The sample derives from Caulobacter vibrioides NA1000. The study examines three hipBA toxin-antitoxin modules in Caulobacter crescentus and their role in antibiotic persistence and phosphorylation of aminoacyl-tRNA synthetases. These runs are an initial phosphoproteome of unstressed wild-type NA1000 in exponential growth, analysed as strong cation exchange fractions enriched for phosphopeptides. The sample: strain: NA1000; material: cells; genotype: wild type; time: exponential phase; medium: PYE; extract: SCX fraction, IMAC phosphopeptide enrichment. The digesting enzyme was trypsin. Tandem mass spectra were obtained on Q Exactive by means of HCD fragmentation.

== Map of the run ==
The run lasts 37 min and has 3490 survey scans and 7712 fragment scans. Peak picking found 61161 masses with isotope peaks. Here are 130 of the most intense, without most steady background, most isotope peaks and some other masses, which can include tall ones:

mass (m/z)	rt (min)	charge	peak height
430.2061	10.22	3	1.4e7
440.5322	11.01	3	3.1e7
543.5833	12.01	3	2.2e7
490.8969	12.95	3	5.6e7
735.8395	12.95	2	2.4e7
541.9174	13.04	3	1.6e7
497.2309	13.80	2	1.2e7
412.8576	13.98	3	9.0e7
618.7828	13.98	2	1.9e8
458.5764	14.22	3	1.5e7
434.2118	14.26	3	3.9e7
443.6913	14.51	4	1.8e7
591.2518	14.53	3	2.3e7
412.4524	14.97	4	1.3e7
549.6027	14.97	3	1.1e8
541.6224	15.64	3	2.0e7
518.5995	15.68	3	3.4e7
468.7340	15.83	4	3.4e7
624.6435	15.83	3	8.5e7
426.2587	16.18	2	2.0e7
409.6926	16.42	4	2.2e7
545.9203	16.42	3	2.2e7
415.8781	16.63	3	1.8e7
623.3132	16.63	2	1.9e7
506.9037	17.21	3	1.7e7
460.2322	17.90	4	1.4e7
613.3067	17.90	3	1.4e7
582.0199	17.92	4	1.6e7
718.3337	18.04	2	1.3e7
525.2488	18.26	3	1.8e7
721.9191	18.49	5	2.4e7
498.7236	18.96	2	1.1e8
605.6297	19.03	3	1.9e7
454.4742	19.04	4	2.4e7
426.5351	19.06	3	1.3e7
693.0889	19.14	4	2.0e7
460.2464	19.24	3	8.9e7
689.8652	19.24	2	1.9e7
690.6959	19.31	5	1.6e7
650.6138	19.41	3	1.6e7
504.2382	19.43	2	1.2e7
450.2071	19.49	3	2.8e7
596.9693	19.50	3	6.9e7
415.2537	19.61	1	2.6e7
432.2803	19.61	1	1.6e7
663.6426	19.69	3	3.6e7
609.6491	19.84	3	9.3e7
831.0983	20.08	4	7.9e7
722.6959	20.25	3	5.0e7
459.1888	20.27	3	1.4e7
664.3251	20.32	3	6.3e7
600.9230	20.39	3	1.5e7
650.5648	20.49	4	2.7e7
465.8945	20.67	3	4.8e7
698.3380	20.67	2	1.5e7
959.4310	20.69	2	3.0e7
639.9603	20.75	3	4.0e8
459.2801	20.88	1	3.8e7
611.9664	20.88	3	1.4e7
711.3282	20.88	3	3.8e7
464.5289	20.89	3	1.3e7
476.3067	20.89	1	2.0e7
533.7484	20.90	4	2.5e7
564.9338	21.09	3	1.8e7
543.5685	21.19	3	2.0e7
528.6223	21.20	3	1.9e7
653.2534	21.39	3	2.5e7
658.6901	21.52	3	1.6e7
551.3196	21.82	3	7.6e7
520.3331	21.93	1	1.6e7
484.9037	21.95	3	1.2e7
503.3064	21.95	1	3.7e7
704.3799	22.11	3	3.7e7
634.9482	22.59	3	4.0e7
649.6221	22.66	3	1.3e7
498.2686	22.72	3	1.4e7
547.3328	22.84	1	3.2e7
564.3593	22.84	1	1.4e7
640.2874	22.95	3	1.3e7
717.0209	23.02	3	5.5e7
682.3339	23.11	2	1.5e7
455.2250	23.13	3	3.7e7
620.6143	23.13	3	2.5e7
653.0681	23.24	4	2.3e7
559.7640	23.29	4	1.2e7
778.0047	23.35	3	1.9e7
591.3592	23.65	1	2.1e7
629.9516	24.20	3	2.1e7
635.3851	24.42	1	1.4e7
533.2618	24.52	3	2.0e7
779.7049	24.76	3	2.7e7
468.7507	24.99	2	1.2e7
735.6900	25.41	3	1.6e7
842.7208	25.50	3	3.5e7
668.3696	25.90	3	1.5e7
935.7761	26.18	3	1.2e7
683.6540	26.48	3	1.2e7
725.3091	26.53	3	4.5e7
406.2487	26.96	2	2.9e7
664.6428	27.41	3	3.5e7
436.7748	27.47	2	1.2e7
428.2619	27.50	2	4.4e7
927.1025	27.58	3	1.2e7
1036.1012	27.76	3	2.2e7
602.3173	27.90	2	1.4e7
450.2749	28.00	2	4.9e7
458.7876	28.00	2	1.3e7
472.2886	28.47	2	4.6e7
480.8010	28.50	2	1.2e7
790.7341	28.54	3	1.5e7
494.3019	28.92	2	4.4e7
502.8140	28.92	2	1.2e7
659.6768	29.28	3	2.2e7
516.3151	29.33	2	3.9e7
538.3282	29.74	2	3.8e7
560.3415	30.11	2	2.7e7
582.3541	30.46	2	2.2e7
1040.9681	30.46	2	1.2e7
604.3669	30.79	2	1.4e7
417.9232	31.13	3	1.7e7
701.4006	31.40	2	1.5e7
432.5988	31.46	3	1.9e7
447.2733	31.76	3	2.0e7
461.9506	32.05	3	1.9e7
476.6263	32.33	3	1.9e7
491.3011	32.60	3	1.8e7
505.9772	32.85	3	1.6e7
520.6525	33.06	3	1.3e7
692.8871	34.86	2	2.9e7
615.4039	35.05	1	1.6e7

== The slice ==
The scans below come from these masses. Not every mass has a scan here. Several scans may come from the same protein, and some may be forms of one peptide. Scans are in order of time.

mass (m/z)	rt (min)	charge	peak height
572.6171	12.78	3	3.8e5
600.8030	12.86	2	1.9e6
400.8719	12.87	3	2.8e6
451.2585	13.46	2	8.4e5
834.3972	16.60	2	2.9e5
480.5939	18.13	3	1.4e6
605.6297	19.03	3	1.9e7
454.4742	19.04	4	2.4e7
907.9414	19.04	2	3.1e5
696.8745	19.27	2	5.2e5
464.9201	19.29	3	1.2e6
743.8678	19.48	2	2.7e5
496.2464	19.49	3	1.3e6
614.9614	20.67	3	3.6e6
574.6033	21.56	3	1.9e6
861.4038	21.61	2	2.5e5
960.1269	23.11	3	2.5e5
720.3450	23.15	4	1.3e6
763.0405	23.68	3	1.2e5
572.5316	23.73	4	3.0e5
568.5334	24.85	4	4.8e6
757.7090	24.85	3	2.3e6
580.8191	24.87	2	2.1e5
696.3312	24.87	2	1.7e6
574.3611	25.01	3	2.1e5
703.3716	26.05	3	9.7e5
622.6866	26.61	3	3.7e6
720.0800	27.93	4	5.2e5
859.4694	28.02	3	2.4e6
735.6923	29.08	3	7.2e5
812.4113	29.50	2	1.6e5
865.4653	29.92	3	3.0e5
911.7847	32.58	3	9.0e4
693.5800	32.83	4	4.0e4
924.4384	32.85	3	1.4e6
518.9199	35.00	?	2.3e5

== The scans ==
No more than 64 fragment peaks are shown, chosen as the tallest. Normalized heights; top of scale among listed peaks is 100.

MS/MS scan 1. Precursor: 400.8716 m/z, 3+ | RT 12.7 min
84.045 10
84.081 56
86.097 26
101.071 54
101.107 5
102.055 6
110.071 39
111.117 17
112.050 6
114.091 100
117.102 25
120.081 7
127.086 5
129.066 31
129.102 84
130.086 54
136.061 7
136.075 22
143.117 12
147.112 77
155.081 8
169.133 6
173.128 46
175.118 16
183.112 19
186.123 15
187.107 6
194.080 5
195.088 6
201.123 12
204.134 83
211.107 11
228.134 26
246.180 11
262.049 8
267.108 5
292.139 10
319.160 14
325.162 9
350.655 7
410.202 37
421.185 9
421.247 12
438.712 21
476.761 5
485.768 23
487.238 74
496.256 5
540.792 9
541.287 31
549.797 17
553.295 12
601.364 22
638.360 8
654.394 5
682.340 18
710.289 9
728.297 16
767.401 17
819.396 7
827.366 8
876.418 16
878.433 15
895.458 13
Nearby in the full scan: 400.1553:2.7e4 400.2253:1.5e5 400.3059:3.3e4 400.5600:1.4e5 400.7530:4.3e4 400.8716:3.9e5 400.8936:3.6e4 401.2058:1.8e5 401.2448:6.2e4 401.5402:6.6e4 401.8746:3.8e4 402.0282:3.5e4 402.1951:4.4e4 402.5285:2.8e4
Assignment: GAVPGHEGSYVK 99%
Fragment ions: 84.045 [E-H2O immonium], 84.081 [K-NH3 immonium], 101.071 [a2+], 101.107 [K immonium], 102.055 [E immonium], 110.071 [H immonium], 129.066 [b2+], 129.102 [y1-H2O+], 130.086 [y1-NH3+], 136.075 [Y immonium], 147.112 [y1+], 228.134 [b3+], 246.180 [y2+], 292.139 [internal PGH], 325.162 [y9+++], 410.202 [y7++], 438.712 [y8++], 487.238 [y9++], 553.295 [y5+], 682.340 [y6+], 819.396 [y7+], 876.418 [y8+]

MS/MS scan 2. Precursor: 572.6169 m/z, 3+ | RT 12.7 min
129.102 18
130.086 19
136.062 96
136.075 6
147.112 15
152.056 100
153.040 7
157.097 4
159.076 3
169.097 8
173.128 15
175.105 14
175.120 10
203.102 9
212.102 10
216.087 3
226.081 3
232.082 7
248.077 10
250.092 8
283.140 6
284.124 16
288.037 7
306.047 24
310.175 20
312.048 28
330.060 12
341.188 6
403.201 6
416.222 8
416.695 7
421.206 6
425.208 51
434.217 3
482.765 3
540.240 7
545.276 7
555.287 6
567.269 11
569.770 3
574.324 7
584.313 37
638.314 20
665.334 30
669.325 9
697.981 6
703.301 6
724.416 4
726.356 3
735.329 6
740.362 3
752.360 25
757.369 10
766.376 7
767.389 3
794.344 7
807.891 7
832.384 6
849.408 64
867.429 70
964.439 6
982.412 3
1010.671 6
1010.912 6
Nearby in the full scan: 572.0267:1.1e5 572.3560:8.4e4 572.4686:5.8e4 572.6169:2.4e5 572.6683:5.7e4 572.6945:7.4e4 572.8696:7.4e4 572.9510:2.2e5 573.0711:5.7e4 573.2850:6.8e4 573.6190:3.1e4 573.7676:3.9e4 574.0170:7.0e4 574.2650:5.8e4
Assignment: TTGRPAPADPNAQEYK 99%
Fragment ions: 129.102 [y1-H2O+], 130.086 [y1-NH3+], 136.075 [Y immonium], 147.112 [y1+], 159.076 [internal TG], 169.097 [internal PA], 175.105 [a2+], 203.102 [b2+], 212.102 [internal PN], 283.140 [internal PNA], 284.124 [internal PAD], 310.175 [y2+], 341.188 [b7++], 416.222 [b4+], 416.695 [y7-NH3++], 421.206 [y3-H2O+], 425.208 [y7++], 434.217 [b9++], 540.240 [internal PNAQE], 567.269 [y4+], 584.313 [b6+], 638.314 [y5+], 703.301 [internal PNAQEY], 735.329 [y6-NH3+], 752.360 [y6+], 757.369 [y14++], 807.891 [y15++], 832.384 [y7-NH3+], 849.408 [y7+], 867.429 [b9+], 964.439 [y8+]

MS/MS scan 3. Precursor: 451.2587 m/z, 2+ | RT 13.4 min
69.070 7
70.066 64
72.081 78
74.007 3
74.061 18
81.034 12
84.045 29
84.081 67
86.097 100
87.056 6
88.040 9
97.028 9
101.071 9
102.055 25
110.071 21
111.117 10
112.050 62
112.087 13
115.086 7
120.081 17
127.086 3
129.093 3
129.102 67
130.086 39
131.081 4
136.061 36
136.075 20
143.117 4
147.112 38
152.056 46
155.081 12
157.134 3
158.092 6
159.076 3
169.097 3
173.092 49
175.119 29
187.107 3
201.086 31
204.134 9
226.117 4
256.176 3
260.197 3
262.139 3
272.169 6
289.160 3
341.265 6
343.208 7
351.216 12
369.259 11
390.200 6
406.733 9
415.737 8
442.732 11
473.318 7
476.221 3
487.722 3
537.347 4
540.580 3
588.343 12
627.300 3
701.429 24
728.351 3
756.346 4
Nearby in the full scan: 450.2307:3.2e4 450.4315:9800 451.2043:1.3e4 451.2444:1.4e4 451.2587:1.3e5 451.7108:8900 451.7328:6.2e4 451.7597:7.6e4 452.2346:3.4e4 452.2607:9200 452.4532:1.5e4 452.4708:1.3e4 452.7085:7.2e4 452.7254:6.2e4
Assignment: AEIDRLGK 90%
Fragment ions: 84.045 [E-H2O immonium], 84.081 [K-NH3 immonium], 86.097 [L/I immonium], 88.040 [D immonium], 102.055 [E immonium], 112.087 [R-NH3 immonium], 129.102 [y1-H2O+], 130.086 [y1-NH3+], 147.112 [y1+], 173.092 [a2+], 187.107 [y2-NH3+], 201.086 [b2+], 204.134 [y2+], 351.216 [y6++], 406.733 [y7-H2O++], 415.737 [y7++], 473.318 [y4+], 588.343 [y5+], 701.429 [y6+]

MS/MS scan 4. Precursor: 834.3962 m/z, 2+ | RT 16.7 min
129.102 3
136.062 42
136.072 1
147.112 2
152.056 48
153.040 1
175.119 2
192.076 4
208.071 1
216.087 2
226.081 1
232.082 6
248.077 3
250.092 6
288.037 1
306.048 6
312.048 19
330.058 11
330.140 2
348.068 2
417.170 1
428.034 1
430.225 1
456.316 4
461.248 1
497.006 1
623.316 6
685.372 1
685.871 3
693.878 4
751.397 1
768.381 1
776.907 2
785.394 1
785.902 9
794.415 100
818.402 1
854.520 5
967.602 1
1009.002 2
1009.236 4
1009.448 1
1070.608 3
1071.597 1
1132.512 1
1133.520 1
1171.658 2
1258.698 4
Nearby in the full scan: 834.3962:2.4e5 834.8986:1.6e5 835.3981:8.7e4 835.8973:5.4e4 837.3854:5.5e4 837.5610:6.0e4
Assignment: S(ph)NQSTCINQRPLVK 90%
Fragment ions: 129.102 [y1-H2O+], 147.112 [y1+], 456.316 [y4+], 693.878 [y12++], 854.520 [y7+], 967.602 [y8+], 1070.608 [y9+], 1171.658 [y10+], 1258.698 [y11+]

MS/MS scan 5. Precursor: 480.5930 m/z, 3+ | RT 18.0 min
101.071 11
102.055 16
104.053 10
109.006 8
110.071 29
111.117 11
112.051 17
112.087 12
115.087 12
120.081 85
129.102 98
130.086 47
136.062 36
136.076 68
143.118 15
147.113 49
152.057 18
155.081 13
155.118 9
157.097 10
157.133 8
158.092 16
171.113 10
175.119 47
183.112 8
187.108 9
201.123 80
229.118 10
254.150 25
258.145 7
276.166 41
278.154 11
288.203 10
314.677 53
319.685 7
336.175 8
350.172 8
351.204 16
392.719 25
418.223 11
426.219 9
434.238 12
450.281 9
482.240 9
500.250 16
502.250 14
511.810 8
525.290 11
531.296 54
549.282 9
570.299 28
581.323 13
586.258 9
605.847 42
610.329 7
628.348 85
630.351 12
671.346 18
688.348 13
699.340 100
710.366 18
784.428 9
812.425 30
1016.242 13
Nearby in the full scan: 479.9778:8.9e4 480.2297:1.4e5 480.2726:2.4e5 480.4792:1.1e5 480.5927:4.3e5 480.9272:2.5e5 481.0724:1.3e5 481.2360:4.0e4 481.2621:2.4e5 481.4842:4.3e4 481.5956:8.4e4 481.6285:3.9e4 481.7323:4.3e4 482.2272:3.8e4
Assignment: LQRGDELPPGVMK 99%
Fragment ions: 101.071 [Q immonium], 102.055 [E immonium], 104.053 [M immonium], 112.087 [R-NH3 immonium], 129.102 [y1-H2O+], 130.086 [y1-NH3+], 147.113 [y1+], 254.150 [internal PGV], 278.154 [y2+], 314.677 [y6++], 350.172 [b6++], 351.204 [internal PPGV], 434.238 [y4+], 482.240 [internal PPGVM], 531.296 [y5+], 570.299 [b5+], 628.348 [y6+], 671.346 [a6+], 699.340 [b6+], 784.428 [a7+], 812.425 [b7+]

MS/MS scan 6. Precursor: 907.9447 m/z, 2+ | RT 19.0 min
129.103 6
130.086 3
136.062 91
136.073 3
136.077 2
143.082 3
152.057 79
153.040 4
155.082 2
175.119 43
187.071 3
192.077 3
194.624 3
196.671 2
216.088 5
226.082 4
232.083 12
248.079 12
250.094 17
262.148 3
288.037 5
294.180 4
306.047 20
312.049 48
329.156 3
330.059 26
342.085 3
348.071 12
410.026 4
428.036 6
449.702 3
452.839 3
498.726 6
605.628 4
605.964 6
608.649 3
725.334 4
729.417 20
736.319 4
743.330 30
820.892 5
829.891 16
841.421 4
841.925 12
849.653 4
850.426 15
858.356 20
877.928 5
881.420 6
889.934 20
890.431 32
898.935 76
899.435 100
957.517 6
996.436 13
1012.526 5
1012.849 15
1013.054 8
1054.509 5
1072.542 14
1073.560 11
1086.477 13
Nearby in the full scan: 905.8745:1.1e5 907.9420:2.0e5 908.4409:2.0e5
Assignment: DGRGEIDDIDNLGNRR 90%
Fragment ions: 175.119 [y1+], 329.156 [b3+], 725.334 [b7-H2O+], 729.417 [y6+], 743.330 [b7+], 820.892 [b15++], 841.421 [y15-H2O++], 841.925 [y15-NH3++], 850.426 [y15++], 858.356 [b8+], 898.935 [p-H2O++], 899.435 [p-NH3++], 957.517 [y8+], 1072.542 [y9+], 1086.477 [b10+]

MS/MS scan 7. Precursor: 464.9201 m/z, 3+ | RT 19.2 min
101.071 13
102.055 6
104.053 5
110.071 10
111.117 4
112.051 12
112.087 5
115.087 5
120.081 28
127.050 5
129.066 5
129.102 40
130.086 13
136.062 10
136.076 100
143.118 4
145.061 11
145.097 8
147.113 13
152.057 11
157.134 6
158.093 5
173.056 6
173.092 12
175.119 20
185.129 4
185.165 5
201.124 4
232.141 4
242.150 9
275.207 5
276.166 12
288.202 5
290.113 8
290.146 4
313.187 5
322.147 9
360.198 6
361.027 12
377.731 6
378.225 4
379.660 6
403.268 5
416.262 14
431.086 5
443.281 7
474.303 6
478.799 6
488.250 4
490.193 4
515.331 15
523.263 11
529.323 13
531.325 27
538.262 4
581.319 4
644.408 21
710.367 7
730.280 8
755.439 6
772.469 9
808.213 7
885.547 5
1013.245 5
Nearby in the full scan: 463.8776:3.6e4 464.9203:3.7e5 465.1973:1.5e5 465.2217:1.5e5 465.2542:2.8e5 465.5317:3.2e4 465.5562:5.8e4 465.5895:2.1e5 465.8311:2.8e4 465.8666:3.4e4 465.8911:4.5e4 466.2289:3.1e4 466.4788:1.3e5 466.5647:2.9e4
Assignment: DGYTALQLGAGAKK 99%
Fragment ions: 101.071 [Q immonium], 129.102 [y1-H2O+], 130.086 [y1-NH3+], 136.076 [Y immonium], 145.061 [a2+], 147.113 [y1+], 173.056 [b2+], 242.150 [internal LGA], 275.207 [y2+], 313.187 [internal ALQ], 378.225 [y8-NH3++], 403.268 [y4+], 443.281 [y9++], 474.303 [y5+], 478.799 [y10++], 490.193 [b5-H2O+], 529.323 [y11++], 531.325 [y6+], 644.408 [y7+], 755.439 [y8-NH3+], 772.469 [y8+], 885.547 [y9+]

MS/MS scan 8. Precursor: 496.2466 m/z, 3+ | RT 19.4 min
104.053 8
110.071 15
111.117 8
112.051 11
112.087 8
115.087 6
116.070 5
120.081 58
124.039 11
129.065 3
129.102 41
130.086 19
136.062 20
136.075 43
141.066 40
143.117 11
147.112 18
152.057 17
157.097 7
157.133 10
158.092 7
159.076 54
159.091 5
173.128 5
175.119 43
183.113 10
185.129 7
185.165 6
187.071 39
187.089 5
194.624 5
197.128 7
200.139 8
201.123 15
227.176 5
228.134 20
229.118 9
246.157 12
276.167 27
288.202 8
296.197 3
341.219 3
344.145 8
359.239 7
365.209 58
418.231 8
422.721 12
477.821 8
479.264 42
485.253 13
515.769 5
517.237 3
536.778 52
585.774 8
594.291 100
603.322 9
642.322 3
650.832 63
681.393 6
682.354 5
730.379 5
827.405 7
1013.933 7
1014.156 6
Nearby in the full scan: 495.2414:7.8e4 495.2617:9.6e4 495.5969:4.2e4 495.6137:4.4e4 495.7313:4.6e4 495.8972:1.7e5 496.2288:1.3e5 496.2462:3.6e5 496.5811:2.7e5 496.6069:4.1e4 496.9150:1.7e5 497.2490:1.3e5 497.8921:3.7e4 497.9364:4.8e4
Assignment: GEIDDIDNLGNRR 99%
Fragment ions: 112.087 [R-NH3 immonium], 158.092 [y1-NH3+], 159.076 [a2+], 175.119 [y1+], 187.071 [b2+], 200.139 [internal NL-CO], 201.123 [internal ID-CO], 228.134 [internal NL], 229.118 [internal ID], 344.145 [internal IDD], 365.209 [y6++], 422.721 [y7++], 479.264 [y8++], 485.253 [y4-NH3+], 536.778 [y9++], 585.774 [y10-NH3++], 594.291 [y10++], 642.322 [y11-NH3++], 650.832 [y11++], 827.405 [y7-NH3+]

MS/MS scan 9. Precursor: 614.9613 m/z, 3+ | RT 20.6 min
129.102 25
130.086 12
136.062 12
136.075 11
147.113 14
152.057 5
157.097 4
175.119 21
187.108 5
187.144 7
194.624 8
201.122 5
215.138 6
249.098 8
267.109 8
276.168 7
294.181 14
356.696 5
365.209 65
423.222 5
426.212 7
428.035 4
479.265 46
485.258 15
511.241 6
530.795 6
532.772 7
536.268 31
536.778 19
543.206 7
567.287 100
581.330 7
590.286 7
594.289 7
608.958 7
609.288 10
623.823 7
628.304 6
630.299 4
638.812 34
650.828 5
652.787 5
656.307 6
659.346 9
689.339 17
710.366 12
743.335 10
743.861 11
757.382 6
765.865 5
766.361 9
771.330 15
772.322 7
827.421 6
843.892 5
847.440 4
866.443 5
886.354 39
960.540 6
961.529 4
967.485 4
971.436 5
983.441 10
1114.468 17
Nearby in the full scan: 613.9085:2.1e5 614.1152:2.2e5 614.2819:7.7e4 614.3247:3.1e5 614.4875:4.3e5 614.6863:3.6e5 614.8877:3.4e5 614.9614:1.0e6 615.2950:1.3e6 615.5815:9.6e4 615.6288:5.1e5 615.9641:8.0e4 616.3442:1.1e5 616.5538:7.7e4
Assignment: (fo)-DGRGEIDDIDNLGNRR 25%
Fragment ions: 175.119 [y1+], 356.696 [y6-NH3++], 365.209 [y6++], 479.265 [y8++], 485.258 [y4-NH3+], 536.778 [y9++], 543.206 [b5+], 567.287 [y15+++], 594.289 [y10++], 608.958 [p-H2O+++], 609.288 [p-NH3+++], 628.304 [a6+], 650.828 [y11++], 656.307 [b6+], 743.335 [a7+], 743.861 [y13++], 771.330 [b7+], 827.421 [y7-NH3+], 886.354 [b8+], 1114.468 [b10+]

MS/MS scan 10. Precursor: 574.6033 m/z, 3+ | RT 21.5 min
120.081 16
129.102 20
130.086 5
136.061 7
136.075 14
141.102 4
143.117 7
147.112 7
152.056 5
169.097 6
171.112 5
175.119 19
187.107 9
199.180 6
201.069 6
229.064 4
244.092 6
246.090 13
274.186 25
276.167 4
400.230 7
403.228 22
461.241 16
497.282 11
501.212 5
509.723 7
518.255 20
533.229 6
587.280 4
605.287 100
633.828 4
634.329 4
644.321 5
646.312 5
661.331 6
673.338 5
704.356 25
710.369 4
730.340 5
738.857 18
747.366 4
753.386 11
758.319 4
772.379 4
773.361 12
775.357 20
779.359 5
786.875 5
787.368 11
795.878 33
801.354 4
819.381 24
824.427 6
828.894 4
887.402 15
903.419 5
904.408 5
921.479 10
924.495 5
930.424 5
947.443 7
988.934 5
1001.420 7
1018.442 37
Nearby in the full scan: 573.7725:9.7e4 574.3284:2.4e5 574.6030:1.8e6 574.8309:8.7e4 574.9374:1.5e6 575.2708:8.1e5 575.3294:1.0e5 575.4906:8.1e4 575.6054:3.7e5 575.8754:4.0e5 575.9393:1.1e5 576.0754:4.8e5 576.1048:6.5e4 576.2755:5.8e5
Assignment: MNMRLEQDVSDEVR 99%
Fragment ions: 169.097 [internal VS-H2O], 175.119 [y1+], 187.107 [internal VS], 229.064 [b2-NH3+], 244.092 [internal QD], 246.090 [b2+], 274.186 [y2+], 403.228 [y3+], 501.212 [b8-NH3++], 509.723 [b8++], 518.255 [y4+], 533.229 [b4+], 587.280 [y5-H2O+], 605.287 [y5+], 646.312 [b5+], 673.338 [y11++], 704.356 [y6+], 730.340 [y12-NH3++], 738.857 [y12++], 747.366 [a6+], 775.357 [b6+], 786.875 [y13-H2O++], 787.368 [y13-NH3++], 795.878 [y13++], 819.381 [y7+], 903.419 [b7+], 947.443 [y8+], 1001.420 [b8-NH3+], 1018.442 [b8+]

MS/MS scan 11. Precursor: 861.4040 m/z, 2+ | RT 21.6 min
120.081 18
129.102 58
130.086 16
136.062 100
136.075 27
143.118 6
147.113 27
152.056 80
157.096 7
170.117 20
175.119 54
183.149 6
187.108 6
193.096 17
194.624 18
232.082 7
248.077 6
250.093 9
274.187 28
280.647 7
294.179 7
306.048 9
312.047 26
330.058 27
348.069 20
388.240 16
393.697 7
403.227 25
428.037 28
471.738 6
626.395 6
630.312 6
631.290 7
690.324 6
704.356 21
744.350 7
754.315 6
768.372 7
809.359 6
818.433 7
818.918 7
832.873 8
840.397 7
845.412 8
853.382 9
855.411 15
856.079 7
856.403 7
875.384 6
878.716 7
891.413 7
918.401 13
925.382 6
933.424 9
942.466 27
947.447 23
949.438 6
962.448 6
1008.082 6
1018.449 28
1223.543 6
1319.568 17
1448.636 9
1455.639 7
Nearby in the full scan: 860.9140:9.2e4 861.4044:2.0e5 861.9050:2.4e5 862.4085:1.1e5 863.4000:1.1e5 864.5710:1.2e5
Same neutral mass as scan 10, in a different charge state and at about the same time. The peaks in common include scan 10's b8+, y1+, y2+, y3+, y6+ and y8+.
Assignment: MNMRLEQDVSDEVR 90%
Fragment ions: 175.119 [y1+], 274.187 [y2+], 403.227 [y3+], 704.356 [y6+], 947.447 [y8+], 1018.449 [b8+], 1319.568 [b11+]

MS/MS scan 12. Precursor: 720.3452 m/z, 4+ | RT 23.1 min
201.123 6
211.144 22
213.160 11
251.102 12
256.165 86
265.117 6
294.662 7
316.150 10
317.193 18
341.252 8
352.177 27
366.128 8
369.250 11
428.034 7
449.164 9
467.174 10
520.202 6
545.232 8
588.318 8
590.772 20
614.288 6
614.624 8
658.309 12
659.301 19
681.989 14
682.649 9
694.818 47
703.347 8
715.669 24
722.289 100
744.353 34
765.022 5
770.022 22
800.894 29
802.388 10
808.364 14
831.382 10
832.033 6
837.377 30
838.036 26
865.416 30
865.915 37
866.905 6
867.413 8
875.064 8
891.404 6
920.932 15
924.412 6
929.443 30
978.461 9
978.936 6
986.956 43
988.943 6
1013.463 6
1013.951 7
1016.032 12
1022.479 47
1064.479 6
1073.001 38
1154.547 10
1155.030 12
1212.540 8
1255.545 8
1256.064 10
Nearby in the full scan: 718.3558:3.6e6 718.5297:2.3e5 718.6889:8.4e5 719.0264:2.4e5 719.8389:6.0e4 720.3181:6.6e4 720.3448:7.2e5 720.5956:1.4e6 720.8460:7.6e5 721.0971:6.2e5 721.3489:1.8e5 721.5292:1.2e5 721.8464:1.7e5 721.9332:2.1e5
Assignment: GVVISDYTADQELVAHGYAADDRDAAR 99%
Fragment ions: 201.123 [internal IS], 213.160 [internal VI], 256.165 [b3+], 265.117 [internal YT], 294.662 [y5++], 316.150 [internal ISD], 317.193 [y3+], 341.252 [a4+], 352.177 [y6++], 366.128 [internal SDY], 369.250 [b4+], 467.174 [internal SDYT], 588.318 [y5+], 590.772 [y11++], 658.309 [y18+++], 659.301 [y12++], 681.989 [y19+++], 694.818 [y13++], 703.347 [y6+], 715.669 [y20+++], 744.353 [y14++], 770.022 [y21+++], 800.894 [y15++], 808.364 [y22+++], 837.377 [y23+++], 865.416 [y16++], 865.915 [y16++ iso1], 875.064 [y24+++], 920.932 [y17-NH3++], 929.443 [y17++], 986.956 [y18++], 1013.463 [y19-H2O++], 1022.479 [y19++], 1064.479 [y20-NH3++], 1073.001 [y20++]

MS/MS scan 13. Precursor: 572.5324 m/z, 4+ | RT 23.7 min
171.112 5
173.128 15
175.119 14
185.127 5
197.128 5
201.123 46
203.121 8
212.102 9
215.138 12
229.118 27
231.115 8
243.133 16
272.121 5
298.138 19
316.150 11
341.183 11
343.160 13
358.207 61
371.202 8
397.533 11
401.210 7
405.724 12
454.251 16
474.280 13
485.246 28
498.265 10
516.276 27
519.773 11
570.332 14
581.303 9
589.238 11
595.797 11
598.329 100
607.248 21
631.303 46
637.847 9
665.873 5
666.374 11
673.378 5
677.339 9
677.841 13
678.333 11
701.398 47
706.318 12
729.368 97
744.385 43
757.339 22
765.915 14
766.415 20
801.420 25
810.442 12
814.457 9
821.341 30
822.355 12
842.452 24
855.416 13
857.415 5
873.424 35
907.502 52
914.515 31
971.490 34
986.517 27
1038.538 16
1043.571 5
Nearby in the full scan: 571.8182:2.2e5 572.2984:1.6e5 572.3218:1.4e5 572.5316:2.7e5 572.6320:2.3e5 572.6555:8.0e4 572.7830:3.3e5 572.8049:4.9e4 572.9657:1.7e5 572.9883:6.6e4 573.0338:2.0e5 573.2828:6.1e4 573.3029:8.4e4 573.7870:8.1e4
Assignment: ERM(ox)SSVDIDTVMPHDLINAK 90%
Fragment ions: 201.123 [y2-NH3+], 405.724 [y7++], 454.251 [y8++], 519.773 [y9++], 589.238 [b5-H2O+], 607.248 [b5+], 673.378 [y6+], 677.339 [y12++], 677.841 [y12++ iso1], 706.318 [b6+], 757.339 [b7-CH4SO+], 810.442 [y7+], 821.341 [b7+], 907.502 [y8+], 1038.538 [y9+]

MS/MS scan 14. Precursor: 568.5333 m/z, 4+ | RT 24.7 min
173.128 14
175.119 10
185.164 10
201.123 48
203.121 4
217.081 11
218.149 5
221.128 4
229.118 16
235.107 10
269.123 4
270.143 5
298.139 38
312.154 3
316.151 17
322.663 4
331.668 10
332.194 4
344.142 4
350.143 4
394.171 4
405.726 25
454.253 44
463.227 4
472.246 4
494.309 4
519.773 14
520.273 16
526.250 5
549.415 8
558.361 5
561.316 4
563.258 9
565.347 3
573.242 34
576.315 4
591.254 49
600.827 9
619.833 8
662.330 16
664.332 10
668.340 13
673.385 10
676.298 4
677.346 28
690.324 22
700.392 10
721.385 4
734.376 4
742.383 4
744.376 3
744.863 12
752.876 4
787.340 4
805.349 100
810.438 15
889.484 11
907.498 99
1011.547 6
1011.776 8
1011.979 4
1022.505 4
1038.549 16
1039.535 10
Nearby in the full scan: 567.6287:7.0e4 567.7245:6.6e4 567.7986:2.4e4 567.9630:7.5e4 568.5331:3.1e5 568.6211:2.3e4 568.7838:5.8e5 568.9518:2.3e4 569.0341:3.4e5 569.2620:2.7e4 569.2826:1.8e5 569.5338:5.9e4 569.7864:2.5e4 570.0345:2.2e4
Compared with scan 13, this peptide measures about 16.00 Da lighter. Recurring here: scan 13's y6+, y7+, y7++, y8+, y8++, y9+, y9++ and y12++. Shifted by that mass: that scan's b5+ to 591.254, b6+ to 690.324, b7+ to 805.349.
Assignment: ERMSSVDIDTVMPHDLINAK 99%
Fragment ions: 201.123 [y2-NH3+], 217.081 [internal DT], 218.149 [y2+], 229.118 [internal DI], 269.123 [b2-NH3+], 298.139 [internal DTV-H2O], 316.151 [internal DTV], 332.194 [y3+], 344.142 [internal DID], 350.143 [internal PHD], 394.171 [b7-H2O++], 405.726 [y7++], 454.253 [y8++], 463.227 [internal PHDL], 519.773 [y9++], 520.273 [y9++ iso1], 558.361 [y5+], 563.258 [a5+], 573.242 [b5-H2O+], 576.315 [internal PHDLI], 591.254 [b5+], 619.833 [y11++], 662.330 [a6+], 668.340 [y12-H2O++], 673.385 [y6+], 677.346 [y12++], 690.324 [b6+], 787.340 [b7-H2O+], 805.349 [b7+], 810.438 [y7+], 889.484 [y8-H2O+], 907.498 [y8+], 1038.549 [y9+]

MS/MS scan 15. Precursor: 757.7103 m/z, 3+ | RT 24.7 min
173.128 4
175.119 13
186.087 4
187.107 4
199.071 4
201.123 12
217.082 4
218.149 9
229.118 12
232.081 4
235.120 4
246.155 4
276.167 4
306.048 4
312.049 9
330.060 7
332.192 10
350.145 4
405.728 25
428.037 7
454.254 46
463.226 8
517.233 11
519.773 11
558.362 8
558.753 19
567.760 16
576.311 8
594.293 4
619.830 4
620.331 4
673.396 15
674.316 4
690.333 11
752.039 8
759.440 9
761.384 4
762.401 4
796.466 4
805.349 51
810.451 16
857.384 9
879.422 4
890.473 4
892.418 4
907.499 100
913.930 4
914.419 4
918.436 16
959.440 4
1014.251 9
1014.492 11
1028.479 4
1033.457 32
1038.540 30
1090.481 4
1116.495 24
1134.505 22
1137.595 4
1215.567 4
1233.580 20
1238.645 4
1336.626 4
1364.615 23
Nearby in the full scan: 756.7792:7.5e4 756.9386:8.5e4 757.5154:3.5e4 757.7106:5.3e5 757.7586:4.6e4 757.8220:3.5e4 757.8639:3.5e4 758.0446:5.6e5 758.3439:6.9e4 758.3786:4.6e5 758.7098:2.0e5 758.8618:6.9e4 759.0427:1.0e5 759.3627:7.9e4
The same neutral mass as scan 14, at another charge and at about the same time. The peaks in common include that scan's y6+, y7+, y7++, y8+, y8++, y9+, y9++ and y11++.
Assignment: ERMSSVDIDTVMPHDLINAK 99%
Fragment ions: 186.087 [internal NA], 187.107 [internal SV], 199.071 [internal DT-H2O], 201.123 [y2-NH3+], 217.082 [internal DT], 218.149 [y2+], 229.118 [internal DI], 235.120 [internal PH], 332.192 [y3+], 350.145 [internal PHD], 405.728 [y7++], 454.254 [y8++], 463.226 [internal PHDL], 517.233 [b9++], 519.773 [y9++], 558.362 [y5+], 558.753 [b10-H2O++], 567.760 [b10++], 576.311 [internal PHDLI], 619.830 [y11++], 620.331 [y11++ iso1], 673.396 [y6+], 690.333 [b6+], 752.039 [p-NH3+++], 805.349 [b7+], 810.451 [y7+], 857.384 [b15++], 890.473 [y8-NH3+], 907.499 [y8+], 913.930 [b16++], 918.436 [b8+], 1033.457 [b9+], 1038.540 [y9+], 1116.495 [b10-H2O+], 1134.505 [b10+], 1137.595 [y10+], 1215.567 [b11-H2O+], 1233.580 [b11+], 1238.645 [y11+], 1336.626 [a12+], 1364.615 [b12+]

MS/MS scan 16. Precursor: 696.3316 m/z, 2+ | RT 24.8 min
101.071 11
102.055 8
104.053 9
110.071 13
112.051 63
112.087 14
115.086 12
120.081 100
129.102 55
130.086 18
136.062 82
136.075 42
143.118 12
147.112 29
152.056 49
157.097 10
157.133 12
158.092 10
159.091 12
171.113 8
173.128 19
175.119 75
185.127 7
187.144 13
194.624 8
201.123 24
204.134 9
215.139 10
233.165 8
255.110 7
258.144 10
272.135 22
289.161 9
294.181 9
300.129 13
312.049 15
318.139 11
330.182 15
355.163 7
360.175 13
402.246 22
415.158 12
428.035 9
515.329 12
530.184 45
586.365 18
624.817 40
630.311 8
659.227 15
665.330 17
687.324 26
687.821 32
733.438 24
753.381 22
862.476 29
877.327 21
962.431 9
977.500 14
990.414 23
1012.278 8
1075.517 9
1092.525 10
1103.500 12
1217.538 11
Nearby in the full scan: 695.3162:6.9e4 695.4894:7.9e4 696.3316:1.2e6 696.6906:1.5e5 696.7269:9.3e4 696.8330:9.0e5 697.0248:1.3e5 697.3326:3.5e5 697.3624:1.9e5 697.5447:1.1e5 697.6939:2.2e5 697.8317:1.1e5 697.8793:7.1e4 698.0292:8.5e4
Assignment: (fo)-DRDDEFAILNR 80%
Fragment ions: 102.055 [E immonium], 112.087 [R-NH3 immonium], 120.081 [F immonium], 157.133 [internal AI-CO], 158.092 [y1-NH3+], 175.119 [y1+], 185.127 [internal AI], 272.135 [a2+], 289.161 [y2+], 300.129 [b2+], 402.246 [y3+], 415.158 [b3+], 515.329 [y4+], 530.184 [b4+], 586.365 [y5+], 624.817 [y10++], 659.227 [b5+], 687.324 [p-H2O++], 687.821 [p-NH3++], 733.438 [y6+], 862.476 [y7+], 877.327 [b7+], 977.500 [y8+], 990.414 [b8+], 1092.525 [y9+], 1103.500 [b9+], 1217.538 [b10+]

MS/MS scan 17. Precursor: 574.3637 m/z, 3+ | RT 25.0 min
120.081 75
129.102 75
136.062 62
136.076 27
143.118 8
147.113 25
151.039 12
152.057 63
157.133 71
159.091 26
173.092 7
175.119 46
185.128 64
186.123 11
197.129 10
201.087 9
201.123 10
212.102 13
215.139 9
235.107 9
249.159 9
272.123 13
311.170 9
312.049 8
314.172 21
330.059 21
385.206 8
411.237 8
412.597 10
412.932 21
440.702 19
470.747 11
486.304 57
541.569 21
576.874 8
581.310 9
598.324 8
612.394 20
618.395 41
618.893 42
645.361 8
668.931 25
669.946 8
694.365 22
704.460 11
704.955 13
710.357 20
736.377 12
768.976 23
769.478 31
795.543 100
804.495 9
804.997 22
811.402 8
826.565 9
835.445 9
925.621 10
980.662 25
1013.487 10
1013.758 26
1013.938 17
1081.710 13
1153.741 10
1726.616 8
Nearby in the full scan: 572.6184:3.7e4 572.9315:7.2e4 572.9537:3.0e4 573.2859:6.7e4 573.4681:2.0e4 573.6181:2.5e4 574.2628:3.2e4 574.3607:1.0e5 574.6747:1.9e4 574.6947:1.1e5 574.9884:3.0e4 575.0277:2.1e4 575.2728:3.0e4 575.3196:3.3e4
Assignment: LAEAIAATGKPVVVLLR 99%
Fragment ions: 157.133 [a2+], 175.119 [y1+], 185.128 [b2+], 272.123 [internal AEA], 314.172 [b3+], 385.206 [b4+], 576.874 [y11++], 612.394 [y12++], 668.931 [y13++], 704.460 [y14++], 704.955 [y14++ iso1], 768.976 [y15++], 769.478 [y15++ iso1], 795.543 [y7+], 804.495 [y16++], 980.662 [y9+], 1081.710 [y10+]

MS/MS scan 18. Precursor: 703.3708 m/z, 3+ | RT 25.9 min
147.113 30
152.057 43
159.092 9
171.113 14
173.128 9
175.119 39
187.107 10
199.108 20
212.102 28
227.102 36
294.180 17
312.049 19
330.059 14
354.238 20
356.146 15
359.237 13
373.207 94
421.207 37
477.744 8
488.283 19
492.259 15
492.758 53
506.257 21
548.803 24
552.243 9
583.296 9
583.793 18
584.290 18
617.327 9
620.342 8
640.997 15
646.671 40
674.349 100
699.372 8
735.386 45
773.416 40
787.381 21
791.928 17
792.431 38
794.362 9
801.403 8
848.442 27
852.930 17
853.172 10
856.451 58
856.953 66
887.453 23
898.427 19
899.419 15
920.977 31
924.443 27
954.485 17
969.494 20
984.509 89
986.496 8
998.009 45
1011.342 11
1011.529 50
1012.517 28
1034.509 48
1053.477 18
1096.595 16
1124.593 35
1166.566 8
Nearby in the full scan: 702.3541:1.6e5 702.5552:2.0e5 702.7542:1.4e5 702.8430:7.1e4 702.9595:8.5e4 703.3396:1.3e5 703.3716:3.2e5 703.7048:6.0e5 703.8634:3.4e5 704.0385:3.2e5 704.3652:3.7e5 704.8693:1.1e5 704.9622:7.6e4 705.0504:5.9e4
Assignment: LGPEEITRDIPNVGEEALR 99%
Fragment ions: 171.113 [b2+], 175.119 [y1+], 199.108 [internal PE-CO], 212.102 [internal PN], 227.102 [internal PE], 356.146 [internal PEE], 359.237 [y3+], 488.283 [y4+], 492.758 [y9++], 506.257 [b9++], 617.327 [y5+], 646.671 [y17+++], 674.349 [y6+], 735.386 [y13++], 773.416 [y7+], 791.928 [y14++], 856.451 [y15++], 856.953 [y15++ iso1], 887.453 [y8+], 920.977 [y16++], 969.494 [y17++], 984.509 [y9+], 998.009 [y18++], 1096.595 [a10+], 1124.593 [b10+]

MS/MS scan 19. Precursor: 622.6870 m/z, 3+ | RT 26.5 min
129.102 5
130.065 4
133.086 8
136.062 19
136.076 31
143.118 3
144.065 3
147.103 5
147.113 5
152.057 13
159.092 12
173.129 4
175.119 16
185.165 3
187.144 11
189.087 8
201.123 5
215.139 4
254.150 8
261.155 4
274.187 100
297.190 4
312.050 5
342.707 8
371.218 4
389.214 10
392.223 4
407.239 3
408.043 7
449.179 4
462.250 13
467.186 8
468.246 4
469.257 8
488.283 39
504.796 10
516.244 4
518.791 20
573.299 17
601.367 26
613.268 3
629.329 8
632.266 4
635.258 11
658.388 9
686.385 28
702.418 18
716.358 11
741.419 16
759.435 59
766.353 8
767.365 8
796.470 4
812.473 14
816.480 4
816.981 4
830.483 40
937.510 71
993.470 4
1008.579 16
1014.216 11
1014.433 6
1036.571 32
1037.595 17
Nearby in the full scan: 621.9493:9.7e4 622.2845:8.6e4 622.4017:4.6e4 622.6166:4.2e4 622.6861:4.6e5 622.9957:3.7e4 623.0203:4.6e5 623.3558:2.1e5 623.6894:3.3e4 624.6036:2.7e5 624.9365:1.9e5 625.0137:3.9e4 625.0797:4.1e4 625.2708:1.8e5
Assignment: DTSLRLPPGVAGTIVDVR 99%
Fragment ions: 173.129 [internal SL-CO], 175.119 [y1+], 187.144 [internal TI-CO], 189.087 [a2+], 201.123 [internal SL], 215.139 [internal TI], 254.150 [internal PGV], 274.187 [y2+], 342.707 [y6-H2O++], 371.218 [y7-H2O++], 389.214 [y3+], 392.223 [b7++], 469.257 [b9++], 488.283 [y4+], 518.791 [b10++], 573.299 [b5+], 601.367 [y5+], 658.388 [a6+], 686.385 [b6+], 702.418 [y6+], 741.419 [y7-H2O+], 759.435 [y7+], 816.480 [y16-H2O++], 816.981 [y16-NH3++], 937.510 [b9+], 1008.579 [a10+], 1036.571 [b10+]

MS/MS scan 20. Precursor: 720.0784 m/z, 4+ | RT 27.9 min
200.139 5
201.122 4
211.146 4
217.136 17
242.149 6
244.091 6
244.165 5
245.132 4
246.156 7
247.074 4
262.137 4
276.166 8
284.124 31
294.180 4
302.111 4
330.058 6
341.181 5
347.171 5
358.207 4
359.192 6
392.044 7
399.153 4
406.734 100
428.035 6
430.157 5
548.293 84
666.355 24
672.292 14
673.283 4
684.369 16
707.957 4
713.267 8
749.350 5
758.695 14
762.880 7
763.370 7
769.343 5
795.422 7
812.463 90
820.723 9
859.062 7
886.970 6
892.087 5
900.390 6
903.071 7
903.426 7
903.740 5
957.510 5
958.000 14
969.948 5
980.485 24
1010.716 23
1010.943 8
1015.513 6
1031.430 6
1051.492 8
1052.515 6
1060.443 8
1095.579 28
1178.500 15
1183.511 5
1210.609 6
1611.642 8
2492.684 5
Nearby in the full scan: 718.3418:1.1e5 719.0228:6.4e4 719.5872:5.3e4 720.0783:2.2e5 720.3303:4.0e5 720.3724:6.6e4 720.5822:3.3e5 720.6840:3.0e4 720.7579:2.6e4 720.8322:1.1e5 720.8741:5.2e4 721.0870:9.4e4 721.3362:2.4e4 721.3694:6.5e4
Assignment: ATMDWFMGHYIGADADPADPRLSPDK 90%
Fragment ions: 201.122 [internal LS], 242.149 [internal IGA], 244.091 [internal GAD], 247.074 [internal MD], 262.137 [y2+], 284.124 [internal ADP], 302.111 [internal DW], 341.181 [y3-H2O+], 358.207 [y6++], 359.192 [y3+], 399.153 [internal DADP], 406.734 [y7++], 548.293 [y10++], 666.355 [internal PRLSPD], 812.463 [y7+], 1095.579 [y10+], 1210.609 [y11+]

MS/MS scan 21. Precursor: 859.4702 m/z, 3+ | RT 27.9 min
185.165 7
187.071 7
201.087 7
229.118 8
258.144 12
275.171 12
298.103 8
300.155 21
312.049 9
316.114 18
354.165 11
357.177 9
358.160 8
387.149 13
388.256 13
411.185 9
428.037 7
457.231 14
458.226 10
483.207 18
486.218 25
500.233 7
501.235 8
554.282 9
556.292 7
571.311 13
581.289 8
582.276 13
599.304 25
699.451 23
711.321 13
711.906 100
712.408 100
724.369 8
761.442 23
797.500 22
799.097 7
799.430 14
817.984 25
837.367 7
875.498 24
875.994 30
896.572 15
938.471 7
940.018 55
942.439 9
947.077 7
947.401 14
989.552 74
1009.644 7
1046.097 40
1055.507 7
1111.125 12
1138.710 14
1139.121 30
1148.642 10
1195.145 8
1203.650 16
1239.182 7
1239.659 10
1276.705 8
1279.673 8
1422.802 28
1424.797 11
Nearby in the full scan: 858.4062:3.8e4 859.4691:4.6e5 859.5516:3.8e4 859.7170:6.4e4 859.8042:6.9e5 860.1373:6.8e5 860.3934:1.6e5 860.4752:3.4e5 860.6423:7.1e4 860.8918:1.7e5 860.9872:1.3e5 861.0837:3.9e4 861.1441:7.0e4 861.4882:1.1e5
Assignment: VAEGEIVEDLVPGRINGEPTLLQK 99%
Fragment ions: 187.071 [internal EG], 201.087 [internal AE], 229.118 [internal VE], 258.144 [y2-NH3+], 275.171 [y2+], 298.103 [internal EGE-H2O], 300.155 [b3+], 316.114 [internal EGE], 357.177 [b4+], 358.160 [internal EDL], 387.149 [internal AEGE], 388.256 [y3+], 457.231 [internal IVED], 458.226 [a5+], 486.218 [b5+], 571.311 [a6+], 581.289 [b6-H2O+], 599.304 [b6+], 711.906 [y13++], 712.408 [y13++ iso1], 724.369 [b14-NH3++], 761.442 [y14++], 817.984 [y15++], 875.498 [y16++], 875.994 [y16++ iso1], 940.018 [y17++], 942.439 [b9+], 989.552 [y18++], 1046.097 [y19++], 1139.121 [y21++], 1195.145 [y22-NH3++], 1203.650 [y22++], 1422.802 [y13+]

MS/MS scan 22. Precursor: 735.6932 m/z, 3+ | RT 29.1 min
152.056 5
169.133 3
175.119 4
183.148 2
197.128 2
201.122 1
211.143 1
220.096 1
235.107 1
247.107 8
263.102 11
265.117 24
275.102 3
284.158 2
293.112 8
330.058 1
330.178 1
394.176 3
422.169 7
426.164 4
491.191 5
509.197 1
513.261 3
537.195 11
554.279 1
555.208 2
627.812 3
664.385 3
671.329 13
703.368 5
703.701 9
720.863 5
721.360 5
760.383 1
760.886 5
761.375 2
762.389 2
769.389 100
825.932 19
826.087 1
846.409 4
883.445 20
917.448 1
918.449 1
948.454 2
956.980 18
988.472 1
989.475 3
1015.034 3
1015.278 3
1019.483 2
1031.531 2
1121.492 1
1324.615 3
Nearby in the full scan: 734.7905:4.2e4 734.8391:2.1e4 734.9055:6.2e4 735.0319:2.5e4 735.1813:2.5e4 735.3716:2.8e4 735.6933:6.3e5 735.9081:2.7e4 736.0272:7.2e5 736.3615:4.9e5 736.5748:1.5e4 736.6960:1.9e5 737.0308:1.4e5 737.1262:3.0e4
Assignment: EYFDLPVSFAAGEDRVYAR 99%
Fragment ions: 169.133 [internal PV-CO], 175.119 [y1+], 183.148 [internal LP-CO], 197.128 [internal PV], 211.143 [internal LP], 235.107 [internal SF], 263.102 [internal FD], 265.117 [a2+], 275.102 [b2-H2O+], 284.158 [internal PVS], 293.112 [b2+], 422.169 [b3-H2O+], 426.164 [internal YFD], 537.195 [b4-H2O+], 554.279 [y10++], 555.208 [b4+], 627.812 [y11++], 664.385 [y5+], 671.329 [y12++], 720.863 [y13++], 721.360 [y13++ iso1], 760.383 [y14-H2O++], 762.389 [y6-NH3+], 769.389 [y14++], 825.932 [y15++], 883.445 [y16++], 948.454 [y8-NH3+], 956.980 [y17++], 1019.483 [y9-NH3+], 1324.615 [y12-NH3+]

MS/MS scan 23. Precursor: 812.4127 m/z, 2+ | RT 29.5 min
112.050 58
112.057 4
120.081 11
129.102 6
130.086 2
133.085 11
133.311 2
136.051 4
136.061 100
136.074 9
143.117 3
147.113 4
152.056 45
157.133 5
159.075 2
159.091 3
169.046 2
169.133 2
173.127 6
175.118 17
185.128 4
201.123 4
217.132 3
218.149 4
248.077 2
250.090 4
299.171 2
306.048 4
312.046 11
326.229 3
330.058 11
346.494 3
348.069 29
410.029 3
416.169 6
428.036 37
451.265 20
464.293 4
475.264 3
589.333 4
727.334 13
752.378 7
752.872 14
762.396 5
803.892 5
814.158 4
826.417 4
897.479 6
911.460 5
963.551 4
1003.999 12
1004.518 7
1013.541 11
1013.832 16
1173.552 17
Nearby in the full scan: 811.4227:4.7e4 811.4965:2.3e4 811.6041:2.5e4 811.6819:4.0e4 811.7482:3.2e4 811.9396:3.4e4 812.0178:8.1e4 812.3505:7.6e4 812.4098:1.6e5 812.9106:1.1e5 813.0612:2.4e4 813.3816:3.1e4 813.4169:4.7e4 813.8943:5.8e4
Assignment: no peptide assigned

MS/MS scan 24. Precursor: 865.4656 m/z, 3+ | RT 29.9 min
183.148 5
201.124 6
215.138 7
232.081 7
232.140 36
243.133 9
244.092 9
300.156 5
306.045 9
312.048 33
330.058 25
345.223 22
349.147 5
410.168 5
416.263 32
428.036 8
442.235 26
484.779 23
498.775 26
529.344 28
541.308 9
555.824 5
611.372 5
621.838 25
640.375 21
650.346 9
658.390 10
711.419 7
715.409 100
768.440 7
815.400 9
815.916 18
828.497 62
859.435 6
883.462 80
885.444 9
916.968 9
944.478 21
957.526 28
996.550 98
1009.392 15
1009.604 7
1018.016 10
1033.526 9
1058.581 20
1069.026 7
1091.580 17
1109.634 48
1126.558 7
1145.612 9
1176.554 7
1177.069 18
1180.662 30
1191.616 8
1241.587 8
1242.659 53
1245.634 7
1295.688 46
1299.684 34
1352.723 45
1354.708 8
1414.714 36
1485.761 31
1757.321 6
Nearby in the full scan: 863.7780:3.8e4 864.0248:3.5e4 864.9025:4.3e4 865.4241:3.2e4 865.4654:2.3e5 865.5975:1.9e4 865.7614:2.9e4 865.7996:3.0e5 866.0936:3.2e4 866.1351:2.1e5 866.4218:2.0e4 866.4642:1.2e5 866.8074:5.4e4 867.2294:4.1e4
Assignment: VGDRIVAGDIIADGPSTELGELALGR 99%
Fragment ions: 215.138 [internal EL-CO], 232.140 [y2+], 243.133 [internal EL], 244.092 [internal AGD], 300.156 [internal IAD], 345.223 [y3+], 416.263 [y4+], 442.235 [b9++], 498.775 [b10++], 529.344 [y5+], 541.308 [b5+], 621.838 [y12++], 640.375 [b6+], 650.346 [y13++], 658.390 [y6+], 711.419 [b7+], 715.409 [y7+], 768.440 [b8+], 828.497 [y8+], 883.462 [b9+], 957.526 [y9+], 996.550 [b10+], 1033.526 [b21++], 1058.581 [y10+], 1109.634 [b11+], 1145.612 [y11+], 1180.662 [b12+], 1242.659 [y12+], 1295.688 [b13+], 1299.684 [y13+], 1352.723 [b14+], 1414.714 [y14+], 1485.761 [y15+]

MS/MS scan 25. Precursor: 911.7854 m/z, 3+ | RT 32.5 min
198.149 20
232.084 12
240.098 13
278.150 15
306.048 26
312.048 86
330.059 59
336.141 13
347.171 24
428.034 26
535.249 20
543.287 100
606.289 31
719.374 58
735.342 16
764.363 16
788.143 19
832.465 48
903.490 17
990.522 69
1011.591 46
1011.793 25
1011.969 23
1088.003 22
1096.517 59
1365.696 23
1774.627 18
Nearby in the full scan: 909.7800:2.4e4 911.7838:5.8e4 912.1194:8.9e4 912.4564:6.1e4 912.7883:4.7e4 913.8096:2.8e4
Assignment: FGAAPVPPAIGGDSMGGNFSAIIAQEMK 90%
Fragment ions: 278.150 [y2+], 347.171 [b4+], 535.249 [y4+], 543.287 [b6+], 606.289 [y5+], 719.374 [y6+], 832.465 [y7+], 903.490 [y8+], 990.522 [y9+], 1365.696 [y13+]

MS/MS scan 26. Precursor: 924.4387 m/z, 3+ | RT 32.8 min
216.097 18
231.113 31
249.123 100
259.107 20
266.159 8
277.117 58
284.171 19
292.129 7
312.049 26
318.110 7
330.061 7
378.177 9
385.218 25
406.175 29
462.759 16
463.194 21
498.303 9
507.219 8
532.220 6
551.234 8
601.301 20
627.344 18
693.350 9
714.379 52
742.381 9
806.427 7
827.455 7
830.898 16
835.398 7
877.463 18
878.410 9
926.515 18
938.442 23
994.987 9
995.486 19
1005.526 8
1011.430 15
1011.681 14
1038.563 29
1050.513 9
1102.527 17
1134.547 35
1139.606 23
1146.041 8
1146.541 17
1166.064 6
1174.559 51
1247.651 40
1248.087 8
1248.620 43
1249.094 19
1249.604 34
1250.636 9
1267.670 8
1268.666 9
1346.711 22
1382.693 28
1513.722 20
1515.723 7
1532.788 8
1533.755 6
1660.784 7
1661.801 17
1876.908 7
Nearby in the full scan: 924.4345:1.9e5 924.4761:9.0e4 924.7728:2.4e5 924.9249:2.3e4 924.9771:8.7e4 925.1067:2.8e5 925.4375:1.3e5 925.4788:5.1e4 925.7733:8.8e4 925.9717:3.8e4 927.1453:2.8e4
Assignment: EFFGSSQLSQFMDQTNPLSEITHK 99%
Fragment ions: 216.097 [internal SQ], 249.123 [a2+], 259.107 [b2-H2O+], 266.159 [y2-H2O+], 277.117 [b2+], 284.171 [y2+], 292.129 [internal FGS], 385.218 [y3+], 406.175 [b3-H2O+], 462.759 [y8++], 463.194 [b4-H2O+], 498.303 [y4+], 627.344 [y5+], 714.379 [y6+], 827.455 [y7+], 830.898 [y14++], 878.410 [b8-H2O+], 938.442 [y16++], 994.987 [y17++], 995.486 [y17++ iso1], 1038.563 [y9+], 1050.513 [y18-NH3++], 1102.527 [y19++], 1139.606 [y10+], 1146.041 [y20++], 1146.541 [y20++ iso1], 1166.064 [y21-NH3++], 1174.559 [y21++], 1248.087 [y22++], 1250.636 [y11-NH3+], 1267.670 [y11+], 1268.666 [y11+ iso1], 1382.693 [y12+], 1513.722 [y13+], 1660.784 [y14+]
Probable co-eluting peptide: ALMGEVIEQALNETTTK, 2+, precursor 924.47. Ions: 601.301 [b6+], 806.427 [y7+], 877.463 [y8+], 1247.651 [y11+], 1346.711 [y12+]

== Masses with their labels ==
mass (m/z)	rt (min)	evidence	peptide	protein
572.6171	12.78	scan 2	TTGRPAPADPNAQEYK	beta-glucosidase (A0A0H3C5R6)
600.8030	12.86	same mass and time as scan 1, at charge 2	GAVPGHEGSYVK	rplC
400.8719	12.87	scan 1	GAVPGHEGSYVK	rplC
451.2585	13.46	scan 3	AEIDRLGK	rpoB
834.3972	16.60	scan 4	S(ph)NQSTCINQRPLVK	rpoB
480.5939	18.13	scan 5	LQRGDELPPGVMK	rpoB
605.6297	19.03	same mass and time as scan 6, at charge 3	DGRGEIDDIDNLGNRR	rpoB
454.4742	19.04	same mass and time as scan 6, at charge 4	DGRGEIDDIDNLGNRR	rpoB
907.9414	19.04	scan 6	DGRGEIDDIDNLGNRR	rpoB
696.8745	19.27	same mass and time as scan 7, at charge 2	DGYTALQLGAGAKK	rplC
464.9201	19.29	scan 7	DGYTALQLGAGAKK	rplC
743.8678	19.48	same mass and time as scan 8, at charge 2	GEIDDIDNLGNRR	rpoB
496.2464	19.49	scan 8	GEIDDIDNLGNRR	rpoB
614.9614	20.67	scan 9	(fo)-DGRGEIDDIDNLGNRR (only a guess)	rpoB, if the peptide is right
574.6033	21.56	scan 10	MNMRLEQDVSDEVR	rpoB
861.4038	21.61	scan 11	MNMRLEQDVSDEVR	rpoB
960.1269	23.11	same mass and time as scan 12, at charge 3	GVVISDYTADQELVAHGYAADDRDAAR	beta-glucosidase (A0A0H3C5R6)
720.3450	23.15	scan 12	GVVISDYTADQELVAHGYAADDRDAAR	beta-glucosidase (A0A0H3C5R6)
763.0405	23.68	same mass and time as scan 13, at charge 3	ERM(ox)SSVDIDTVMPHDLINAK	rpoB
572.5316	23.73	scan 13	ERM(ox)SSVDIDTVMPHDLINAK	rpoB
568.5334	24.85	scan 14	ERMSSVDIDTVMPHDLINAK	rpoB
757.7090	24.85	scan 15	ERMSSVDIDTVMPHDLINAK	rpoB
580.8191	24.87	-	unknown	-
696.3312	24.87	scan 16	(fo)-DRDDEFAILNR (uncertain)	rpoB, if the peptide is right
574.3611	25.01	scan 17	LAEAIAATGKPVVVLLR	beta-glucosidase (A0A0H3C5R6)
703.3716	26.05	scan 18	LGPEEITRDIPNVGEEALR	rpoB
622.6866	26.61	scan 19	DTSLRLPPGVAGTIVDVR	rpoB
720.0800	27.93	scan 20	ATMDWFMGHYIGADADPADPRLSPDK	Acetyl esterase (A0A0H3C6L6)
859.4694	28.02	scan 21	VAEGEIVEDLVPGRINGEPTLLQK	rpoB
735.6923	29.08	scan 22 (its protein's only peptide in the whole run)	EYFDLPVSFAAGEDRVYAR	Tat pathway signal sequence domain protein (A0A0H3ID02) (rests on one peptide)
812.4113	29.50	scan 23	unknown	-
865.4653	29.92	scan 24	VGDRIVAGDIIADGPSTELGELALGR	rpoB
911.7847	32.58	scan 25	FGAAPVPPAIGGDSMGGNFSAIIAQEMK	Acetyl esterase (A0A0H3C6L6)
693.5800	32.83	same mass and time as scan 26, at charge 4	EFFGSSQLSQFMDQTNPLSEITHK	rpoB
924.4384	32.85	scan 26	EFFGSSQLSQFMDQTNPLSEITHK	rpoB
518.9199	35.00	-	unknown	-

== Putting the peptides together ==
- Scans 1 and 7: 2 peptides of Large ribosomal subunit protein uL3 (rplC, Q9A8V3). These scans cover residues 49-62 and 197-208 of its 255 residues.
- Scans 2, 12 and 17: 3 peptides of beta-glucosidase (CCNA_01162, A0A0H3C5R6). These scans cover residues 299-325, 530-546 and 610-625 of its 767 residues.
- Scans 3, 4, 5, 6, 8, 10, 11, 13, 14, 15, 18, 19, 21, 24 and 26: 12 peptides of DNA-directed RNA polymerase subunit beta (rpoB, B8GZW7). These scans cover residues 413-426, 445-460, 485-504, 512-535, 631-654, 765-804, 851-869, 921-938, 957-964 and 1054-1066 of its 1356 residues. Scans 9 and 16 may belong here too.
- Scans 20 and 25: 2 peptides of Acetyl esterase (CCNA_00810, A0A0H3C6L6). These scans cover residues 210-237 and 275-300 of its 380 residues.